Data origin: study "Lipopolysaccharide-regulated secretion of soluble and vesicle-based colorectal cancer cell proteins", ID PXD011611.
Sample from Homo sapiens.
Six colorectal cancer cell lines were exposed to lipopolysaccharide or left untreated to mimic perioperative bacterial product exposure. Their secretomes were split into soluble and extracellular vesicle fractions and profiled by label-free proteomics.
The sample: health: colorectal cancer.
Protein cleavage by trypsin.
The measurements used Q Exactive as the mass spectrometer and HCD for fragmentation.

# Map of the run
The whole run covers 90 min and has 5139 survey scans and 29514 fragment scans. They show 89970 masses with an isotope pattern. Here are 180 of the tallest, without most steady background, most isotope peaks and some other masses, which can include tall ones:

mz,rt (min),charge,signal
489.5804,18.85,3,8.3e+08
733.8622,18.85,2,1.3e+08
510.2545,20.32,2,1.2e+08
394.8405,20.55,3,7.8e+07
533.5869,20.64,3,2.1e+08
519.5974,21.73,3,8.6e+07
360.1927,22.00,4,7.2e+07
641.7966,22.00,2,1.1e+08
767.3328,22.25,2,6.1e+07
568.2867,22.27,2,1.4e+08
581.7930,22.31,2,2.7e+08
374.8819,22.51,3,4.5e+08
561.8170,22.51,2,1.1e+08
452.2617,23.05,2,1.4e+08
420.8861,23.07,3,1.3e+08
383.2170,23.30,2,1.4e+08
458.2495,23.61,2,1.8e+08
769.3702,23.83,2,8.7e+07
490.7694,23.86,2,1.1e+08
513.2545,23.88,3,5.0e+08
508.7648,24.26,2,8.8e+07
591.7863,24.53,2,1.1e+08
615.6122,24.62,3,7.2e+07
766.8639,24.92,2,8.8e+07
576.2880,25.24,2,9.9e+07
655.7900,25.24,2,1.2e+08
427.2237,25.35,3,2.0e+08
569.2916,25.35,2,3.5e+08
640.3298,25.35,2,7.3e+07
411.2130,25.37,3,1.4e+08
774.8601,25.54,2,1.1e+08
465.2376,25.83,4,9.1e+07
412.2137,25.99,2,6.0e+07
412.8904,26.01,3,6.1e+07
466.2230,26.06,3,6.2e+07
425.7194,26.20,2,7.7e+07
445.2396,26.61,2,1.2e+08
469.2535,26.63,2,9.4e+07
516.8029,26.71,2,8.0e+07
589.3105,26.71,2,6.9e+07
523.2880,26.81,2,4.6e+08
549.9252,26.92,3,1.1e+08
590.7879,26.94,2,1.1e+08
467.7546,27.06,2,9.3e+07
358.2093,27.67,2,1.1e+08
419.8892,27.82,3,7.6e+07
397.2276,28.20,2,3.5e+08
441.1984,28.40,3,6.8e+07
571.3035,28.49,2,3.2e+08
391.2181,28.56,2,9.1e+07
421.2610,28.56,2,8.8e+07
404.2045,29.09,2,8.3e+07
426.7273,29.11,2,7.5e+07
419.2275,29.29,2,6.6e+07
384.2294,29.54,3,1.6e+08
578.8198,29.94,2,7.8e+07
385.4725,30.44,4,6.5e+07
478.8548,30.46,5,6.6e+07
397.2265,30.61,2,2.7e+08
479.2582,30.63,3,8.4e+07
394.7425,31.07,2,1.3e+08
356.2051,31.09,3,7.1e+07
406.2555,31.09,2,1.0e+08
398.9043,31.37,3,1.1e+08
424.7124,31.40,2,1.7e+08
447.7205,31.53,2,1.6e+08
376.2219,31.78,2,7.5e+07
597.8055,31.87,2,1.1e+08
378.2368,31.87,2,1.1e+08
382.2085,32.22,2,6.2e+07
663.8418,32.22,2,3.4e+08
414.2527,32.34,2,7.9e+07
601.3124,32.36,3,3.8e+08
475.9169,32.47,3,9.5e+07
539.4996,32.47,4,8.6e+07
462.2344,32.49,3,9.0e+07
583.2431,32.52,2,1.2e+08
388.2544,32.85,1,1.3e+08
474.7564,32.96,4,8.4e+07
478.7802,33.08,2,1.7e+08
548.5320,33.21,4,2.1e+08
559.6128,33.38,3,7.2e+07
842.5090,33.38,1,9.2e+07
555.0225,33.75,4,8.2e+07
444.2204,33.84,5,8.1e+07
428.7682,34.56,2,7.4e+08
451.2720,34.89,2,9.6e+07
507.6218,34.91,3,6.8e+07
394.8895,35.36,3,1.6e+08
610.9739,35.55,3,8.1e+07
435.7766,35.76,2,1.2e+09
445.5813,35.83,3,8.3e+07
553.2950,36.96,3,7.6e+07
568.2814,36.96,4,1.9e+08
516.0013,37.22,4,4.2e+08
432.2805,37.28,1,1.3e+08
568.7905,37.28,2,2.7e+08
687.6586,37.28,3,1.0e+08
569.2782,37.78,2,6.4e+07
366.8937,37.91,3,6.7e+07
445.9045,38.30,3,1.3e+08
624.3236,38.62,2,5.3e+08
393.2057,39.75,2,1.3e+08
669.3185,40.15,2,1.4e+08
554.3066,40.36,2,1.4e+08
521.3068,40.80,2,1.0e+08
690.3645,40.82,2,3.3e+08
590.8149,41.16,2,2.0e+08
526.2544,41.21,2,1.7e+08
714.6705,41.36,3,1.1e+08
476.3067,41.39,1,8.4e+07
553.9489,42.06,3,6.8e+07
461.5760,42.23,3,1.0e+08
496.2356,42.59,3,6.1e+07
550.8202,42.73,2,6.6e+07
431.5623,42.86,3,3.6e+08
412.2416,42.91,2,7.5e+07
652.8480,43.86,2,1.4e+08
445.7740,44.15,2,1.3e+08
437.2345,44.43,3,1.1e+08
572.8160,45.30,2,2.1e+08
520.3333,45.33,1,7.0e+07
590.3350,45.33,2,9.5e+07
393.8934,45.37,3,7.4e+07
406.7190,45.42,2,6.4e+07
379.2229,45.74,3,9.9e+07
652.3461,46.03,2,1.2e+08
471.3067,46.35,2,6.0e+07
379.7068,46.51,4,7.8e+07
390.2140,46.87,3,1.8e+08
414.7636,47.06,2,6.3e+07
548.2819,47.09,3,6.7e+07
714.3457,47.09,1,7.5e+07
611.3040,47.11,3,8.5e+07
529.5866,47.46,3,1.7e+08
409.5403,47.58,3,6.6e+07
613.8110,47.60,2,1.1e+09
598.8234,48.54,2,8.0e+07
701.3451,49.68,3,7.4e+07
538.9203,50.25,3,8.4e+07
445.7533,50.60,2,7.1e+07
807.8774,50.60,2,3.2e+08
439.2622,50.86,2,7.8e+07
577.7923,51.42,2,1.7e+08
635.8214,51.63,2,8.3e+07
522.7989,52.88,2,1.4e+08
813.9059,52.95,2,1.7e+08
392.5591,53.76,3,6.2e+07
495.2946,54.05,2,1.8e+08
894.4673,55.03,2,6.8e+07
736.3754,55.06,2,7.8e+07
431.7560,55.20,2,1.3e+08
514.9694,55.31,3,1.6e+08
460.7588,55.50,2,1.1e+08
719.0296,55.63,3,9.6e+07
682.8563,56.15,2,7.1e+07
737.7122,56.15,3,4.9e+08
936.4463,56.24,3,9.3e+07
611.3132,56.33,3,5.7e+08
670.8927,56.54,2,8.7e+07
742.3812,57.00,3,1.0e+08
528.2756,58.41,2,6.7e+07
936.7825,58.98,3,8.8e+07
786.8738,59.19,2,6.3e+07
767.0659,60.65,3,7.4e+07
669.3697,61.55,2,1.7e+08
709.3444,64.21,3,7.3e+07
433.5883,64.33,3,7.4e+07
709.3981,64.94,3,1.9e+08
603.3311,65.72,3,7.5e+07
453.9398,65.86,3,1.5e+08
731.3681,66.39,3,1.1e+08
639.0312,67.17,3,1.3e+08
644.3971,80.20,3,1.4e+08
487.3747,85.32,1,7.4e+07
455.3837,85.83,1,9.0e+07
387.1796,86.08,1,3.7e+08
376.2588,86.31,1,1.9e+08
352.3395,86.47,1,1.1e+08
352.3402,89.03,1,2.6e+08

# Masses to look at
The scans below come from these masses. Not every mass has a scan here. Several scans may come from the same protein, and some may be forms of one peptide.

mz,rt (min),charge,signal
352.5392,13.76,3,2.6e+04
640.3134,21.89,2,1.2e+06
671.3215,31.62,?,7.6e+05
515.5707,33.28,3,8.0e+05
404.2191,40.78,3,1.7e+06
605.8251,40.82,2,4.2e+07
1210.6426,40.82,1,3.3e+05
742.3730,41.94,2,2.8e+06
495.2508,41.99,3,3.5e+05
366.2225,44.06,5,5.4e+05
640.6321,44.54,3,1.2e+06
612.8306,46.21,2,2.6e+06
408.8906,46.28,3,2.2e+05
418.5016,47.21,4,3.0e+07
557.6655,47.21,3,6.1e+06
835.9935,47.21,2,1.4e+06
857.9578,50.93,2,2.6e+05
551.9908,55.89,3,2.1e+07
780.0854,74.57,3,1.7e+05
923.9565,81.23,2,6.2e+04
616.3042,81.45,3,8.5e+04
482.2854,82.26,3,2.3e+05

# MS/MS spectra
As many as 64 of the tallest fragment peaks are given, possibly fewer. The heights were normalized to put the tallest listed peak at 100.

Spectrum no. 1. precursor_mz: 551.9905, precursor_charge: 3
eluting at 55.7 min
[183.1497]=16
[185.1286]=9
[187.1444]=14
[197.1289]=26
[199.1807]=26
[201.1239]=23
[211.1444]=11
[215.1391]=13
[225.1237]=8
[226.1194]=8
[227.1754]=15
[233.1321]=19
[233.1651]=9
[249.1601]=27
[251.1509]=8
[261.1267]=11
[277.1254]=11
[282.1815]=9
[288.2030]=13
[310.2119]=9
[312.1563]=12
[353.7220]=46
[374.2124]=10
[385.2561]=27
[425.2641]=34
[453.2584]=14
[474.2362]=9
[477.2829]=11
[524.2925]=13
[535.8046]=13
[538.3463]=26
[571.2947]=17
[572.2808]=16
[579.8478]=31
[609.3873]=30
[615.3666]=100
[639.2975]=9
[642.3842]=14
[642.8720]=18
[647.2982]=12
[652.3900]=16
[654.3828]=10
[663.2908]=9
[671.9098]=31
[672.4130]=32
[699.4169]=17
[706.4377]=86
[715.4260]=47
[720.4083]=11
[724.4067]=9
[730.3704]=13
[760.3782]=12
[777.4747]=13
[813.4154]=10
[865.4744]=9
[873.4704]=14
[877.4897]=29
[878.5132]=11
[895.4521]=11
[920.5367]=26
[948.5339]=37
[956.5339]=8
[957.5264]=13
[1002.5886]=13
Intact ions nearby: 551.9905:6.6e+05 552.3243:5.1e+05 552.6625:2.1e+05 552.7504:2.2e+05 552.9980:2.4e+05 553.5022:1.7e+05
Likeliest peptide: [Gln->pyro-Glu]-QLSLARPQAPALHLR
Probability correct: 99%
Ions assigned: 288.2030: y2 +LR | 425.2641: y3 +H | 538.3463: y4 +L | 609.3873: y5 +A | 706.4377: y6 +P | 353.7220: y6(2+) | 777.4747: y7 +A | 1002.5886: y9 +PQ | 579.8478: y10(2+) +R | 615.3666: y11(2+) +A | 671.9098: y12(2+) +L | 715.4260: y13(2+) +S | 477.2829: y13(3+) | 225.1237: b2 +[Gln->pyro-Glu]-QL | 312.1563: b3 +S | 877.4897: b8 | 948.5339: b9 +A | 197.1289: a2 | 920.5367: a9 | 185.1286: LA internal | 201.1239: LS internal | 226.1194: PQ internal | 251.1509: LH internal | 282.1815: PAL internal | 453.2584: ARPQ internal | 672.4130: y12(2+) 13C

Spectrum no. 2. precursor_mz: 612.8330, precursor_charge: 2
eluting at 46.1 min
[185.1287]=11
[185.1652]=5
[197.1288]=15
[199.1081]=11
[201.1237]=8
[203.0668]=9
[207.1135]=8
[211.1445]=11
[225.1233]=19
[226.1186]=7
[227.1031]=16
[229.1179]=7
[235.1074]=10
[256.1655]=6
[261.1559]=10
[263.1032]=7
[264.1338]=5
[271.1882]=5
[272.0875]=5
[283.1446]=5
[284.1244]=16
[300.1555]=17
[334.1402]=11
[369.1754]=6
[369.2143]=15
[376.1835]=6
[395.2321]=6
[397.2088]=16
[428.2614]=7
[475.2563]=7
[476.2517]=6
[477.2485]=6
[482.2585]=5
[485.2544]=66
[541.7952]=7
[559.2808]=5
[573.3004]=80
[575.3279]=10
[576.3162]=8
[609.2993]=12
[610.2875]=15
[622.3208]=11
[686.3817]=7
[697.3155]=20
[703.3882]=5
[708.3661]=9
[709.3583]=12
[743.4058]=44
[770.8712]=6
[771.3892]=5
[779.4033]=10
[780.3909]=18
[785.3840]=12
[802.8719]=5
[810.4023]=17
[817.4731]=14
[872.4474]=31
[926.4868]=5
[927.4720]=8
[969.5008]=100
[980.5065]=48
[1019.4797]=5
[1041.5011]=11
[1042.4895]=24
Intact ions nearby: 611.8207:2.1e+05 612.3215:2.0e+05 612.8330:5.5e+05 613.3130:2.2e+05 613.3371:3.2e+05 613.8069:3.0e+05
Likeliest peptide: AALPEGLPE[Methyl]ASR
Probability correct: 90%
Ions assigned: 476.2517: y4 | 573.3004: y5 +P | 686.3817: y6 +L | 743.4058: y7 +G | 872.4474: y8 +E | 969.5008: y9 +P | 485.2544: y9(2+) | 541.7952: y10(2+) +L | 256.1655: b3 +AAL | 482.2585: b5 +PE | 284.1244: PEG internal | 300.1555: EGL internal | 397.2088: LPEG internal

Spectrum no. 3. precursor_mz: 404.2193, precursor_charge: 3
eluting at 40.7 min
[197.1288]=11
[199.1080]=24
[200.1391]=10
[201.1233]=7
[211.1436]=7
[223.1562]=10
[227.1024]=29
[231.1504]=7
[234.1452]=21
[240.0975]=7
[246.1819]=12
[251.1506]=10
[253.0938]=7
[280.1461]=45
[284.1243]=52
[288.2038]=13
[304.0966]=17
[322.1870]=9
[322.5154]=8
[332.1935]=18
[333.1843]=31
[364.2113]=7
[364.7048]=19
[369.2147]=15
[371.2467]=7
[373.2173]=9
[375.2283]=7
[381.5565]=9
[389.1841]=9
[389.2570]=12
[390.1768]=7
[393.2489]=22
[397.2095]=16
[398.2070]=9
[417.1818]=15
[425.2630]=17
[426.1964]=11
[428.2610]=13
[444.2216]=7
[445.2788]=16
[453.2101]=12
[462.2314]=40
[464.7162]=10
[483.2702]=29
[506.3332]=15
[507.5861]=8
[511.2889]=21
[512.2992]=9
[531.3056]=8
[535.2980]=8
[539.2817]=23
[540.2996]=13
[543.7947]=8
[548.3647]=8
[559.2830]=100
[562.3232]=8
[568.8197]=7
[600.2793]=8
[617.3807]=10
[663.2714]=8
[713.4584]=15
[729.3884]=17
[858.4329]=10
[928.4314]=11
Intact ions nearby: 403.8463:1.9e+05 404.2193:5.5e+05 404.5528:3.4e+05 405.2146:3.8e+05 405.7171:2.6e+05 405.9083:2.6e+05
Against scan 2, this peptide measures about 14.02 Da lighter. Shifted by that mass: that scan's y4 to 462.2314, y5 to 559.2830, y7 to 729.3884, y8 to 858.4329.
Likeliest peptide: AALPEGLPEASR
Probability correct: 99%
Ions assigned: 333.1843: y3 +ASR | 462.2314: y4 +E | 559.2830: y5 +P | 280.1461: y5(2+) | 729.3884: y7 +GL | 858.4329: y8 +E | 539.2817: b6 | 444.2216: y4-H2O | 511.2889: a6 | 284.1243: PEG internal | 397.2095: LPEG internal
Apparently also in the isolation window: RHVFGESDELIGQK [z=4] - 332.1935: y3 | 445.2788: y4 | 540.2996: b4 | 928.4314: b8

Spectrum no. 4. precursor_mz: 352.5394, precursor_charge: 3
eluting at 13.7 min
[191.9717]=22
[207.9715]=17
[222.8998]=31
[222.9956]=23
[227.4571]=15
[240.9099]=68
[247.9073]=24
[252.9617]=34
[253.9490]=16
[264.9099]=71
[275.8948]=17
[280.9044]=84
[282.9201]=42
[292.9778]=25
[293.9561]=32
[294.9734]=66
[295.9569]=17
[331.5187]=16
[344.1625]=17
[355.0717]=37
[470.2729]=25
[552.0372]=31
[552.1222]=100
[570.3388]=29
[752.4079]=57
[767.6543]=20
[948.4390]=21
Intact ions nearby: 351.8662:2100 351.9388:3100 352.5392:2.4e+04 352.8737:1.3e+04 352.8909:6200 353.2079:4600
Likeliest peptide: not identified

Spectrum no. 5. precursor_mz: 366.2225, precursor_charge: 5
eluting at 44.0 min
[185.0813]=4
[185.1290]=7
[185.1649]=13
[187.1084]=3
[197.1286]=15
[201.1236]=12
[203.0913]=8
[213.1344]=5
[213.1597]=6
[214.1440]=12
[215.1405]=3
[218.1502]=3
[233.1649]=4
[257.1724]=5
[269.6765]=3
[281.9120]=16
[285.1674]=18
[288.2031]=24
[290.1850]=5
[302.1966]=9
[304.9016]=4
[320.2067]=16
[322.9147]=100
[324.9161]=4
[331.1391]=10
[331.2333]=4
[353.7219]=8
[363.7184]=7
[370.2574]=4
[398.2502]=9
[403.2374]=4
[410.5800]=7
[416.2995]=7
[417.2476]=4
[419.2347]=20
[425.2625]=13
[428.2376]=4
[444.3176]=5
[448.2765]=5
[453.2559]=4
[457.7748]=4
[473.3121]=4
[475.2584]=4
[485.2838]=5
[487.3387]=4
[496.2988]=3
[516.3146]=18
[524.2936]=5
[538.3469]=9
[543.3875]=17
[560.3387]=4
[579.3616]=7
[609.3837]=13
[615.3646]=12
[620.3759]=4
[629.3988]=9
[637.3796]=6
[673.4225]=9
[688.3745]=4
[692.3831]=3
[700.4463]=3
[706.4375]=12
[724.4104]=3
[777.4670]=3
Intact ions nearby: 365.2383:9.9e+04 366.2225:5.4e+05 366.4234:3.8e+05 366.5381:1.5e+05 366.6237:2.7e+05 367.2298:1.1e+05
Relative to scan 1, the neutral mass is about 173.13 Da heavier. Shared peaks include scan 1's y2, y3, y4, y5, y6, y6(2+), y7 and y11(2+). Moved by the same mass: that scan's b2 to 398.2502 (b3 here), b3 to 485.2838 (b4 here).
Likeliest peptide: RQLSLARPQAPALHLR
Probability correct: 99%
Ions assigned: 288.2031: y2 +LR | 425.2625: y3 +H | 213.1344: y3(2+) | 538.3469: y4 +L | 269.6765: y4(2+) | 609.3837: y5 +A | 706.4375: y6 +P | 353.7219: y6(2+) | 777.4670: y7 +A | 615.3646: y11(2+) | 410.5800: y11(3+) | 448.2765: y12(3+) +L | 285.1674: b2 +RQ | 398.2502: b3 +L | 485.2838: b4 +S | 257.1724: a2 | 370.2574: a3 | 453.2559: ARPQ internal

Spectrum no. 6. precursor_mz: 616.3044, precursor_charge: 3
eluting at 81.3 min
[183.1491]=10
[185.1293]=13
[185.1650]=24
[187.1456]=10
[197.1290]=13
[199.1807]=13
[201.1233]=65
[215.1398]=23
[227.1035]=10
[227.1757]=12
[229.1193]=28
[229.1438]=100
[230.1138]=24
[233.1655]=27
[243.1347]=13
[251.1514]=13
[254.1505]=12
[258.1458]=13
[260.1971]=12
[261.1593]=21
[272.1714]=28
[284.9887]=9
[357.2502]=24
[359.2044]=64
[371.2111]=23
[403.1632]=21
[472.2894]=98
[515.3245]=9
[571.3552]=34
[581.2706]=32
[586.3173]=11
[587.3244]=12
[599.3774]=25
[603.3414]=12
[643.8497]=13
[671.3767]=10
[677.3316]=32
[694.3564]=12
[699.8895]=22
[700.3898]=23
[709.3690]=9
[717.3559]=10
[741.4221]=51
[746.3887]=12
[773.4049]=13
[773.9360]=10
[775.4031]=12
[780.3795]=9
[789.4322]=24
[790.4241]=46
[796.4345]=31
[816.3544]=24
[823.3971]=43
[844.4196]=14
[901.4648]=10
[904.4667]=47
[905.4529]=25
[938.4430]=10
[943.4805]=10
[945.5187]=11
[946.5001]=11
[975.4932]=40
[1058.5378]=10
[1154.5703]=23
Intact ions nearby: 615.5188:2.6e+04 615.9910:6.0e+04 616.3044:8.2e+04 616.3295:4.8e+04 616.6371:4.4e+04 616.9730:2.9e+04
Likeliest peptide: ASLEDLGWADW[Dioxidation]VLSPR
Probability correct: 40%
Ions assigned: 272.1714: y2 +PR | 359.2044: y3 +S | 472.2894: y4 +L | 571.3552: y5 +V | 789.4322: y6 +W[Dioxidation] | 904.4667: y7 +D | 975.4932: y8 +A | 254.1505: b3-H2O

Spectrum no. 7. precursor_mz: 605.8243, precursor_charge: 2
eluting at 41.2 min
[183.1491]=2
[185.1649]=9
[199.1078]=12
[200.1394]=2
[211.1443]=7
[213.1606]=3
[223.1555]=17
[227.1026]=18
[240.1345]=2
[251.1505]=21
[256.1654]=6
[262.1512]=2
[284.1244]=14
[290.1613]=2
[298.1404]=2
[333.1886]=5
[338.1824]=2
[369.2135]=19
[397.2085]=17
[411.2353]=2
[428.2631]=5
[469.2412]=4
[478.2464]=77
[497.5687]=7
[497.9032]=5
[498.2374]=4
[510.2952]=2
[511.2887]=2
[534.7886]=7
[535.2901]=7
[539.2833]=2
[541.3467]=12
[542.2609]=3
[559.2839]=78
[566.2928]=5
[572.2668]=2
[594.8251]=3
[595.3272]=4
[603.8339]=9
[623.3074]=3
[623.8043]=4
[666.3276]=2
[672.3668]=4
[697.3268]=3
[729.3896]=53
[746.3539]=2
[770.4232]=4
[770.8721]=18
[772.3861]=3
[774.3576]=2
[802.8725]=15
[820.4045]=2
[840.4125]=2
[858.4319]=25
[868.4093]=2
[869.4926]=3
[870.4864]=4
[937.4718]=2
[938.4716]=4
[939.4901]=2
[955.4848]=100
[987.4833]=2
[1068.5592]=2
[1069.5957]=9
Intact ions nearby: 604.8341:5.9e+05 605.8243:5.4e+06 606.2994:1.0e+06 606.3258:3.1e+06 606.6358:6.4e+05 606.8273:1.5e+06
Same neutral mass as scan 3, in a different charge state and at about the same time. Shared peaks include that scan's b6, y3, y5, y7 and y8.
Likeliest peptide: AALPEGLPEASR
Probability correct: 99%
Ions assigned: 262.1512: y2 +SR | 333.1886: y3 +A | 559.2839: y5 +PE | 672.3668: y6 +L | 729.3896: y7 +G | 858.4319: y8 +E | 955.4848: y9 +P | 478.2464: y9(2+) | 534.7886: y10(2+) +L | 256.1654: b3 +AAL | 539.2833: b6 +PEG | 542.2609: y5-NH3 | 937.4718: y9-H2O | 469.2412: y9-H2O(2+) | 511.2887: a6 | 183.1491: LP-CO internal | 199.1078: PE-CO internal | 211.1443: LP internal | 227.1026: PE internal | 284.1244: PEG internal | 298.1404: PEA internal | 397.2085: LPEG internal | 623.3074: PEGLPE internal | 535.2901: y10(2+) 13C

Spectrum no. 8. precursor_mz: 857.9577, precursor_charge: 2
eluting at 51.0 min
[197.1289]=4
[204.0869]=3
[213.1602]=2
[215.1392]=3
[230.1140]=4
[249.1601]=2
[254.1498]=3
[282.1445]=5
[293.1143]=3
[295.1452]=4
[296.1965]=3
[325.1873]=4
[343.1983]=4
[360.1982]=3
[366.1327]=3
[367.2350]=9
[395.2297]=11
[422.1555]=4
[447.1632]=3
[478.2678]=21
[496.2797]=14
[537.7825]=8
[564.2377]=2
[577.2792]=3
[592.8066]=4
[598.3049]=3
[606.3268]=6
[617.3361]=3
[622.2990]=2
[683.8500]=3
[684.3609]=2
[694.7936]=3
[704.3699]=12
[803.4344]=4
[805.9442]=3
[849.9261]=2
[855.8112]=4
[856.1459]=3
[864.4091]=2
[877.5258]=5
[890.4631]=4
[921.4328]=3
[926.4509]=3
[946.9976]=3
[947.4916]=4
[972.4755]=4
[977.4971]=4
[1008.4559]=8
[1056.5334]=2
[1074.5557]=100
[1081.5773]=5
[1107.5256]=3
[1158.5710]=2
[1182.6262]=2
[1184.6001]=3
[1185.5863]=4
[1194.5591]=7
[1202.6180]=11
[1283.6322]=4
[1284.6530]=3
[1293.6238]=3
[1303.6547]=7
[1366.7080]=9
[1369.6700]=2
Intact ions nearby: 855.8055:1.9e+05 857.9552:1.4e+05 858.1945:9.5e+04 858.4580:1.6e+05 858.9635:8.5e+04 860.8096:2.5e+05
Likeliest peptide: unassigned

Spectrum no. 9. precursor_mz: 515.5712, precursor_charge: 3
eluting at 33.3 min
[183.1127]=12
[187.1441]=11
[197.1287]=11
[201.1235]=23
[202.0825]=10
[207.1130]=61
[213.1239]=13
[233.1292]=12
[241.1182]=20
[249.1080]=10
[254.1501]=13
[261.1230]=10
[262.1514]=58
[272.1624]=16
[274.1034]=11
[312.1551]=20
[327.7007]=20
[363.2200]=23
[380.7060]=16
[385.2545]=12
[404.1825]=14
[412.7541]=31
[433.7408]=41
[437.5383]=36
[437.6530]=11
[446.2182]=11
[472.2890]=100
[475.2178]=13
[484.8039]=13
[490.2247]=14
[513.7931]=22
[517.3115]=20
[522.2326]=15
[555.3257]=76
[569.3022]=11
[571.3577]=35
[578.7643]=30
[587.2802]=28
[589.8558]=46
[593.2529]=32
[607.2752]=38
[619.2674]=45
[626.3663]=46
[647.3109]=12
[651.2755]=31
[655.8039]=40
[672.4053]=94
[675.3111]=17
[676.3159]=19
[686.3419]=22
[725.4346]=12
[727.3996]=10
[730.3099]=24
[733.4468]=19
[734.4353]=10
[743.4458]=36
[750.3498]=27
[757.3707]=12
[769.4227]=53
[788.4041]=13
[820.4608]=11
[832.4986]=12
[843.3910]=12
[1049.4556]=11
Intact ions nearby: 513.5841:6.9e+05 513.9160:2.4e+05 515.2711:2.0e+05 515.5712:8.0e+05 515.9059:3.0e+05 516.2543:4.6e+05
Likeliest peptide: SFPGPSELHSEDSR
Probability correct: 99%
Ions assigned: 262.1514: y2 +SR | 593.2529: y5 +SED | 730.3099: y6 +H | 843.3910: y7 +L | 578.7643: y10(2+) +PSE | 607.2752: y11(2+) +G | 655.8039: y12(2+) +P | 437.5383: y12(3+) | 207.1130: a2

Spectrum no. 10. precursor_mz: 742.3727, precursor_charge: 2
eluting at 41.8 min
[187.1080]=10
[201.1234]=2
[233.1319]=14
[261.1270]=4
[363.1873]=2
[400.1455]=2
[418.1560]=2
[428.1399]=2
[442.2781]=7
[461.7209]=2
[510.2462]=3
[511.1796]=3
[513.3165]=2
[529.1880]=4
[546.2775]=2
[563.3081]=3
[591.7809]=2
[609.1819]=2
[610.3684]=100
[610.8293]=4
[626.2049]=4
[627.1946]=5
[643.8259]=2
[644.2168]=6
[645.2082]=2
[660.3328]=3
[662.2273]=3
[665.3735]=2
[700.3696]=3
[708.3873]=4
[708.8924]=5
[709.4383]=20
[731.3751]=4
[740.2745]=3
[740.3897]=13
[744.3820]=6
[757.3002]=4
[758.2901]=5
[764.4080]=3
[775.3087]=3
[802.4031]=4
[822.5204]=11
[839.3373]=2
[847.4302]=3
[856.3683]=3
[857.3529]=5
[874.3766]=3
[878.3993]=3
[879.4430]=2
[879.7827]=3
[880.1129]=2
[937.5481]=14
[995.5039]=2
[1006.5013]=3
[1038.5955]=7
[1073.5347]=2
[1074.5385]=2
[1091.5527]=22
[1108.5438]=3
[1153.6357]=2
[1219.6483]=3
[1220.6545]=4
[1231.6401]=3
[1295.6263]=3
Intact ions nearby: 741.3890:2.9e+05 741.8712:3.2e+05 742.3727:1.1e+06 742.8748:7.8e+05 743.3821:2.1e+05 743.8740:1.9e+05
Likeliest peptide: EDSNTDLVPAPAVR
Probability correct: 99%
Ions assigned: 442.2781: y4 | 513.3165: y5 +A | 610.3684: y6 +P | 709.4383: y7 +V | 822.5204: y8 +L | 937.5481: y9 +D | 1038.5955: y10 +T | 662.2273: b6 | 775.3087: b7 +L | 874.3766: b8 +V | 428.1399: b4-H2O | 529.1880: b5-H2O | 644.2168: b6-H2O | 757.3002: b7-H2O | 758.2901: b7-NH3 | 856.3683: b8-H2O | 857.3529: b8-NH3 | 418.1560: DSNT internal

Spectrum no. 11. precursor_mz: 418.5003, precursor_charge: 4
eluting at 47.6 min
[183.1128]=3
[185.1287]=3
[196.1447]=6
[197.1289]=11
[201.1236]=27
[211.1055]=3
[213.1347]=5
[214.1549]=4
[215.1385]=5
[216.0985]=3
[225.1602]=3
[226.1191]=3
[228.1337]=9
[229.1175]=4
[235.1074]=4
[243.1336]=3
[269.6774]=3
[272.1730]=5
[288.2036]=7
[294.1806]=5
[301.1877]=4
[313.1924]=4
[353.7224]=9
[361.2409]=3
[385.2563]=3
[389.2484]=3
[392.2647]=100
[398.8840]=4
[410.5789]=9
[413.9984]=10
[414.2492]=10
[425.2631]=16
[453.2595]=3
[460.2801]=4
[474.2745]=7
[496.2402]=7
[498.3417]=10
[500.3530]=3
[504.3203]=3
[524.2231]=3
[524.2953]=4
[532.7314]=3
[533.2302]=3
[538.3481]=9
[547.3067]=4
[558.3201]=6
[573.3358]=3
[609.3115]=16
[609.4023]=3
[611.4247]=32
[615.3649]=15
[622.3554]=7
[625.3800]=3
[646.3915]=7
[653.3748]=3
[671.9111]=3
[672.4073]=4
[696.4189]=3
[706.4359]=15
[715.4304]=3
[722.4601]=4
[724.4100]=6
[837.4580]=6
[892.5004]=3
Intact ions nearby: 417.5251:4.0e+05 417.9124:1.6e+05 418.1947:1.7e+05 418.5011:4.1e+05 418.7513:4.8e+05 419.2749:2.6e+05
Relative to scan 1, the neutral mass is about 17.02 Da heavier. The peaks in common include scan 1's y2, y3, y4, y6, y6(2+), y11(2+), y12(2+) and y13(2+).
Likeliest peptide: QLSLARPQAPALHLR
Probability correct: 99%
Ions assigned: 288.2036: y2 +LR | 425.2631: y3 +H | 213.1347: y3(2+) | 538.3481: y4 +L | 269.6774: y4(2+) | 706.4359: y6 +PA | 353.7224: y6(2+) | 615.3649: y11(2+) | 410.5789: y11(3+) | 671.9111: y12(2+) +L | 715.4304: y13(2+) +S | 474.2745: b9-H2O(2+) | 558.3201: b11-H2O(2+) | 214.1549: a2 | 301.1877: a3 | 413.9984: precursor-H2O(4+) | 414.2492: precursor-NH3(4+) | 453.2595: ARPQ internal | 672.4073: y12(2+) 13C

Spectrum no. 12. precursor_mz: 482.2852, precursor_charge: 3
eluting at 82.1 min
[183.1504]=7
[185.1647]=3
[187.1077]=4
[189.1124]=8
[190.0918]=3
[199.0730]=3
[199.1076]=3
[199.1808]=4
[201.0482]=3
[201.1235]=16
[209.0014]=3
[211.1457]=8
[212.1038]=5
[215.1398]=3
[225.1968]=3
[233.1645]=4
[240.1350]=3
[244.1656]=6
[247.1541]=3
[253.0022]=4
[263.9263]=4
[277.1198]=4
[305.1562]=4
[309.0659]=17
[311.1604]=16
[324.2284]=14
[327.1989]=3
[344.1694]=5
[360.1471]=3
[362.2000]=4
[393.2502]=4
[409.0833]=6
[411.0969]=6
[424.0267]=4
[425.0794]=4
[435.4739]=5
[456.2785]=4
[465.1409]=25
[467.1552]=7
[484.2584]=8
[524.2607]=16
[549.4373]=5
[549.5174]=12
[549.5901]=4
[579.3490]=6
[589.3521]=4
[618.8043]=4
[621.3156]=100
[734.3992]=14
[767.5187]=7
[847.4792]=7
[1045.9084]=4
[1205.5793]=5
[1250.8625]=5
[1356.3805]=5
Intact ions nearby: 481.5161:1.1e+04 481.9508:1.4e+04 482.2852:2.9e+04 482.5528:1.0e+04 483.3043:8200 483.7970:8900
Likeliest peptide: not identified

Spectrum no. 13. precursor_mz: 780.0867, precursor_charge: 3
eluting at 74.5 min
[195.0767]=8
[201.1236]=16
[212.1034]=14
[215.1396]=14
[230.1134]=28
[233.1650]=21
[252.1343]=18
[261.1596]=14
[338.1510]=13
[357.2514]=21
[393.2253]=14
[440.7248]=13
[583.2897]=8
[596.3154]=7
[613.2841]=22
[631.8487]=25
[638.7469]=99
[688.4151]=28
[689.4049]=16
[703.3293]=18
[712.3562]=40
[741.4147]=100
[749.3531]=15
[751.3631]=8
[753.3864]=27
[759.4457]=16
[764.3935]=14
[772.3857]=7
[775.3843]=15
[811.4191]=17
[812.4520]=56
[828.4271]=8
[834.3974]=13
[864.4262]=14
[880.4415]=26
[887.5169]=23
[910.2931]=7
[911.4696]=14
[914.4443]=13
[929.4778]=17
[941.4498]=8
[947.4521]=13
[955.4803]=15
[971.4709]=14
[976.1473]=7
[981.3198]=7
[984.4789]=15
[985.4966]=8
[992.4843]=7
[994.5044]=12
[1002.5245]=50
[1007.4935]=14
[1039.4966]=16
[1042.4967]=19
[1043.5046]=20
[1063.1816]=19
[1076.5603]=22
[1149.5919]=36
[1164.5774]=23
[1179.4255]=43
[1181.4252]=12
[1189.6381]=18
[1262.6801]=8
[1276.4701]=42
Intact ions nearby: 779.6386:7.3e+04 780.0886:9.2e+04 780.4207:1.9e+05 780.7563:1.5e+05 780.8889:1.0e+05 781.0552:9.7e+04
Likeliest peptide: M[Oxidation]NGVLIPHTPIAVDFWSLRR
Probability correct: 60%
Ions assigned: 1149.5919: y9 | 1262.6801: y10 +I | 631.8487: y10(2+) | 1076.5603: b10 | 1189.6381: b11 +I | 811.4191: b15(2+)

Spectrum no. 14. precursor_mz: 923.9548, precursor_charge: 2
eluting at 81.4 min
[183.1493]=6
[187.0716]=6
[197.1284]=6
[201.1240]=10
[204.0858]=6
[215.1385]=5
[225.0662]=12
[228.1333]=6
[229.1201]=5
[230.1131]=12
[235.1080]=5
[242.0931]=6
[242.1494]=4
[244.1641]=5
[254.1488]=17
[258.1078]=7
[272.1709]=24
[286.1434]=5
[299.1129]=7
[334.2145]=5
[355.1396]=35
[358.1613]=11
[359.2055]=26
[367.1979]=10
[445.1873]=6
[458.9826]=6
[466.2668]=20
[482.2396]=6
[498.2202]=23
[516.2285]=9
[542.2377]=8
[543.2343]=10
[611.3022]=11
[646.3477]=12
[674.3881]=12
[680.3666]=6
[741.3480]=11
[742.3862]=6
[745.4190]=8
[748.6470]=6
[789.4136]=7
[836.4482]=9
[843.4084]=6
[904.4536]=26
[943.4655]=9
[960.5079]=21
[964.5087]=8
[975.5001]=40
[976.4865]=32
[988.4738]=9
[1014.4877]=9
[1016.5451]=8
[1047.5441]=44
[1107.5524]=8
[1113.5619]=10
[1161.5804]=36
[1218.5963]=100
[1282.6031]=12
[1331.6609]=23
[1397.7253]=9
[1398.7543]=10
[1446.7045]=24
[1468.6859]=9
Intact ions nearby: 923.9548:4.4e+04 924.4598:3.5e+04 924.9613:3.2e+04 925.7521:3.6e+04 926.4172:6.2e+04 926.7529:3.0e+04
Likeliest peptide: ASLEDLGWADW[Dioxidation]VLSPR
Probability correct: 85%
Ions assigned: 272.1709: y2 +PR | 359.2055: y3 +S | 789.4136: y6 +W[Dioxidation]VL | 904.4536: y7 +D | 975.5001: y8 +A | 1161.5804: y9 +W | 1218.5963: y10 +G | 1331.6609: y11 +L | 1446.7045: y12 +D | 516.2285: b5 | 943.4655: b9 | 254.1488: b3-H2O | 498.2202: b5-H2O | 611.3022: b6-H2O | 244.1641: a3 | 187.0716: AD internal | 201.1240: SL internal | 229.1201: DL internal | 358.1613: LED internal

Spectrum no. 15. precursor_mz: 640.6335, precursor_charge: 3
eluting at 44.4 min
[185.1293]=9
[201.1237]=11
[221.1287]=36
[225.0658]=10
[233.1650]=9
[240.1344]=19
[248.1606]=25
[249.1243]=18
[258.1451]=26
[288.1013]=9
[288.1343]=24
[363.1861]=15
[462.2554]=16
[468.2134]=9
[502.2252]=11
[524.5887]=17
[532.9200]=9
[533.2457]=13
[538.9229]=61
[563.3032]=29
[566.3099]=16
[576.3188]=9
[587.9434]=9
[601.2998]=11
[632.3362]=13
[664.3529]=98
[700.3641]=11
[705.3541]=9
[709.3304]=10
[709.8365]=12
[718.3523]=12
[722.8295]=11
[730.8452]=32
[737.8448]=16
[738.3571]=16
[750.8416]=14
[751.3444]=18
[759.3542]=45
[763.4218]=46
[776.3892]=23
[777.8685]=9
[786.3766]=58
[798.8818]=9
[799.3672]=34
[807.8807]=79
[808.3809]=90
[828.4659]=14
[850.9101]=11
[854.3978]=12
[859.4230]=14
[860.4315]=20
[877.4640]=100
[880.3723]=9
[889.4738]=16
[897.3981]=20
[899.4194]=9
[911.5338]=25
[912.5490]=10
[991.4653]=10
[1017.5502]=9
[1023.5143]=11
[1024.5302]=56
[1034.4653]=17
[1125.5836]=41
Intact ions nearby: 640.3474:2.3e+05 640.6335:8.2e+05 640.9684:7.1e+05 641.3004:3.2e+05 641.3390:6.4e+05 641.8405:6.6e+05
Likeliest peptide: ASFPGPSELHSEDSR[Deamidated]FR
Probability correct: 35%
Ions assigned: 566.3099: y4 | 897.3981: y7 +SED | 1034.4653: y8 +H | 730.8452: y12(2+) | 759.3542: y13(2+) +G | 807.8807: y14(2+) +P | 538.9229: y14(3+) | 587.9434: y15(3+) +F | 880.3723: y7-NH3 | 750.8416: y13-NH3(2+) | 798.8818: y14-H2O(2+) | 799.3672: y14-NH3(2+) | 288.1343: b3-H2O | 751.3444: y13-NH3(2+) 13C | 808.3809: y14(2+) 13C

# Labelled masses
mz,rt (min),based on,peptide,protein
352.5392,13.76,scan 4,unlabelled,-
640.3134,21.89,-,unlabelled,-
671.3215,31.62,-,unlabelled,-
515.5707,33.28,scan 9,SFPGPSELHSEDSR,GDF15
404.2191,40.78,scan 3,AALPEGLPEASR,GDF15
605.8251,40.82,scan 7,AALPEGLPEASR,GDF15
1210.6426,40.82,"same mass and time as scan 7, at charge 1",AALPEGLPEASR,GDF15
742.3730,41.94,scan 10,EDSNTDLVPAPAVR,GDF15
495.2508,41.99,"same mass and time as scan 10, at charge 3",EDSNTDLVPAPAVR,GDF15
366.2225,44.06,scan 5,RQLSLARPQAPALHLR,GDF15
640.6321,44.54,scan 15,ASFPGPSELHSEDSR[Deamidated]FR (only a guess),"GDF15, if the peptide is right"
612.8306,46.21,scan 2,AALPEGLPE[Methyl]ASR,GDF15
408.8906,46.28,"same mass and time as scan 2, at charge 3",AALPEGLPE[Methyl]ASR,GDF15
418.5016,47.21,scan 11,QLSLARPQAPALHLR,GDF15
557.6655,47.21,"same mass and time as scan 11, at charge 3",QLSLARPQAPALHLR,GDF15
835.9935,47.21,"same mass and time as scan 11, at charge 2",QLSLARPQAPALHLR,GDF15
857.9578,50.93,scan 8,unlabelled,-
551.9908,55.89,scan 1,[Gln->pyro-Glu]-QLSLARPQAPALHLR,GDF15
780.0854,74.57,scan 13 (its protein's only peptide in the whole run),M[Oxidation]NGVLIPHTPIAVDFWSLRR (uncertain),"DCLRE1B, if the peptide is right (rests on one peptide)"
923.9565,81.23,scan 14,ASLEDLGWADW[Dioxidation]VLSPR,GDF15
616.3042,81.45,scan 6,ASLEDLGWADW[Dioxidation]VLSPR (only a guess),"GDF15, if the peptide is right"
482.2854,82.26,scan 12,unlabelled,-

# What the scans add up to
- Scans 1, 2, 3, 5, 7, 9, 10, 11 and 14: 6 peptides of Growth/differentiation factor 15 (GDF15, Q99988). These scans cover residues 39-52, 74-87, 108-119, 143-158 and 218-233 of its 308 residues. Scans 6 and 15 may belong here too.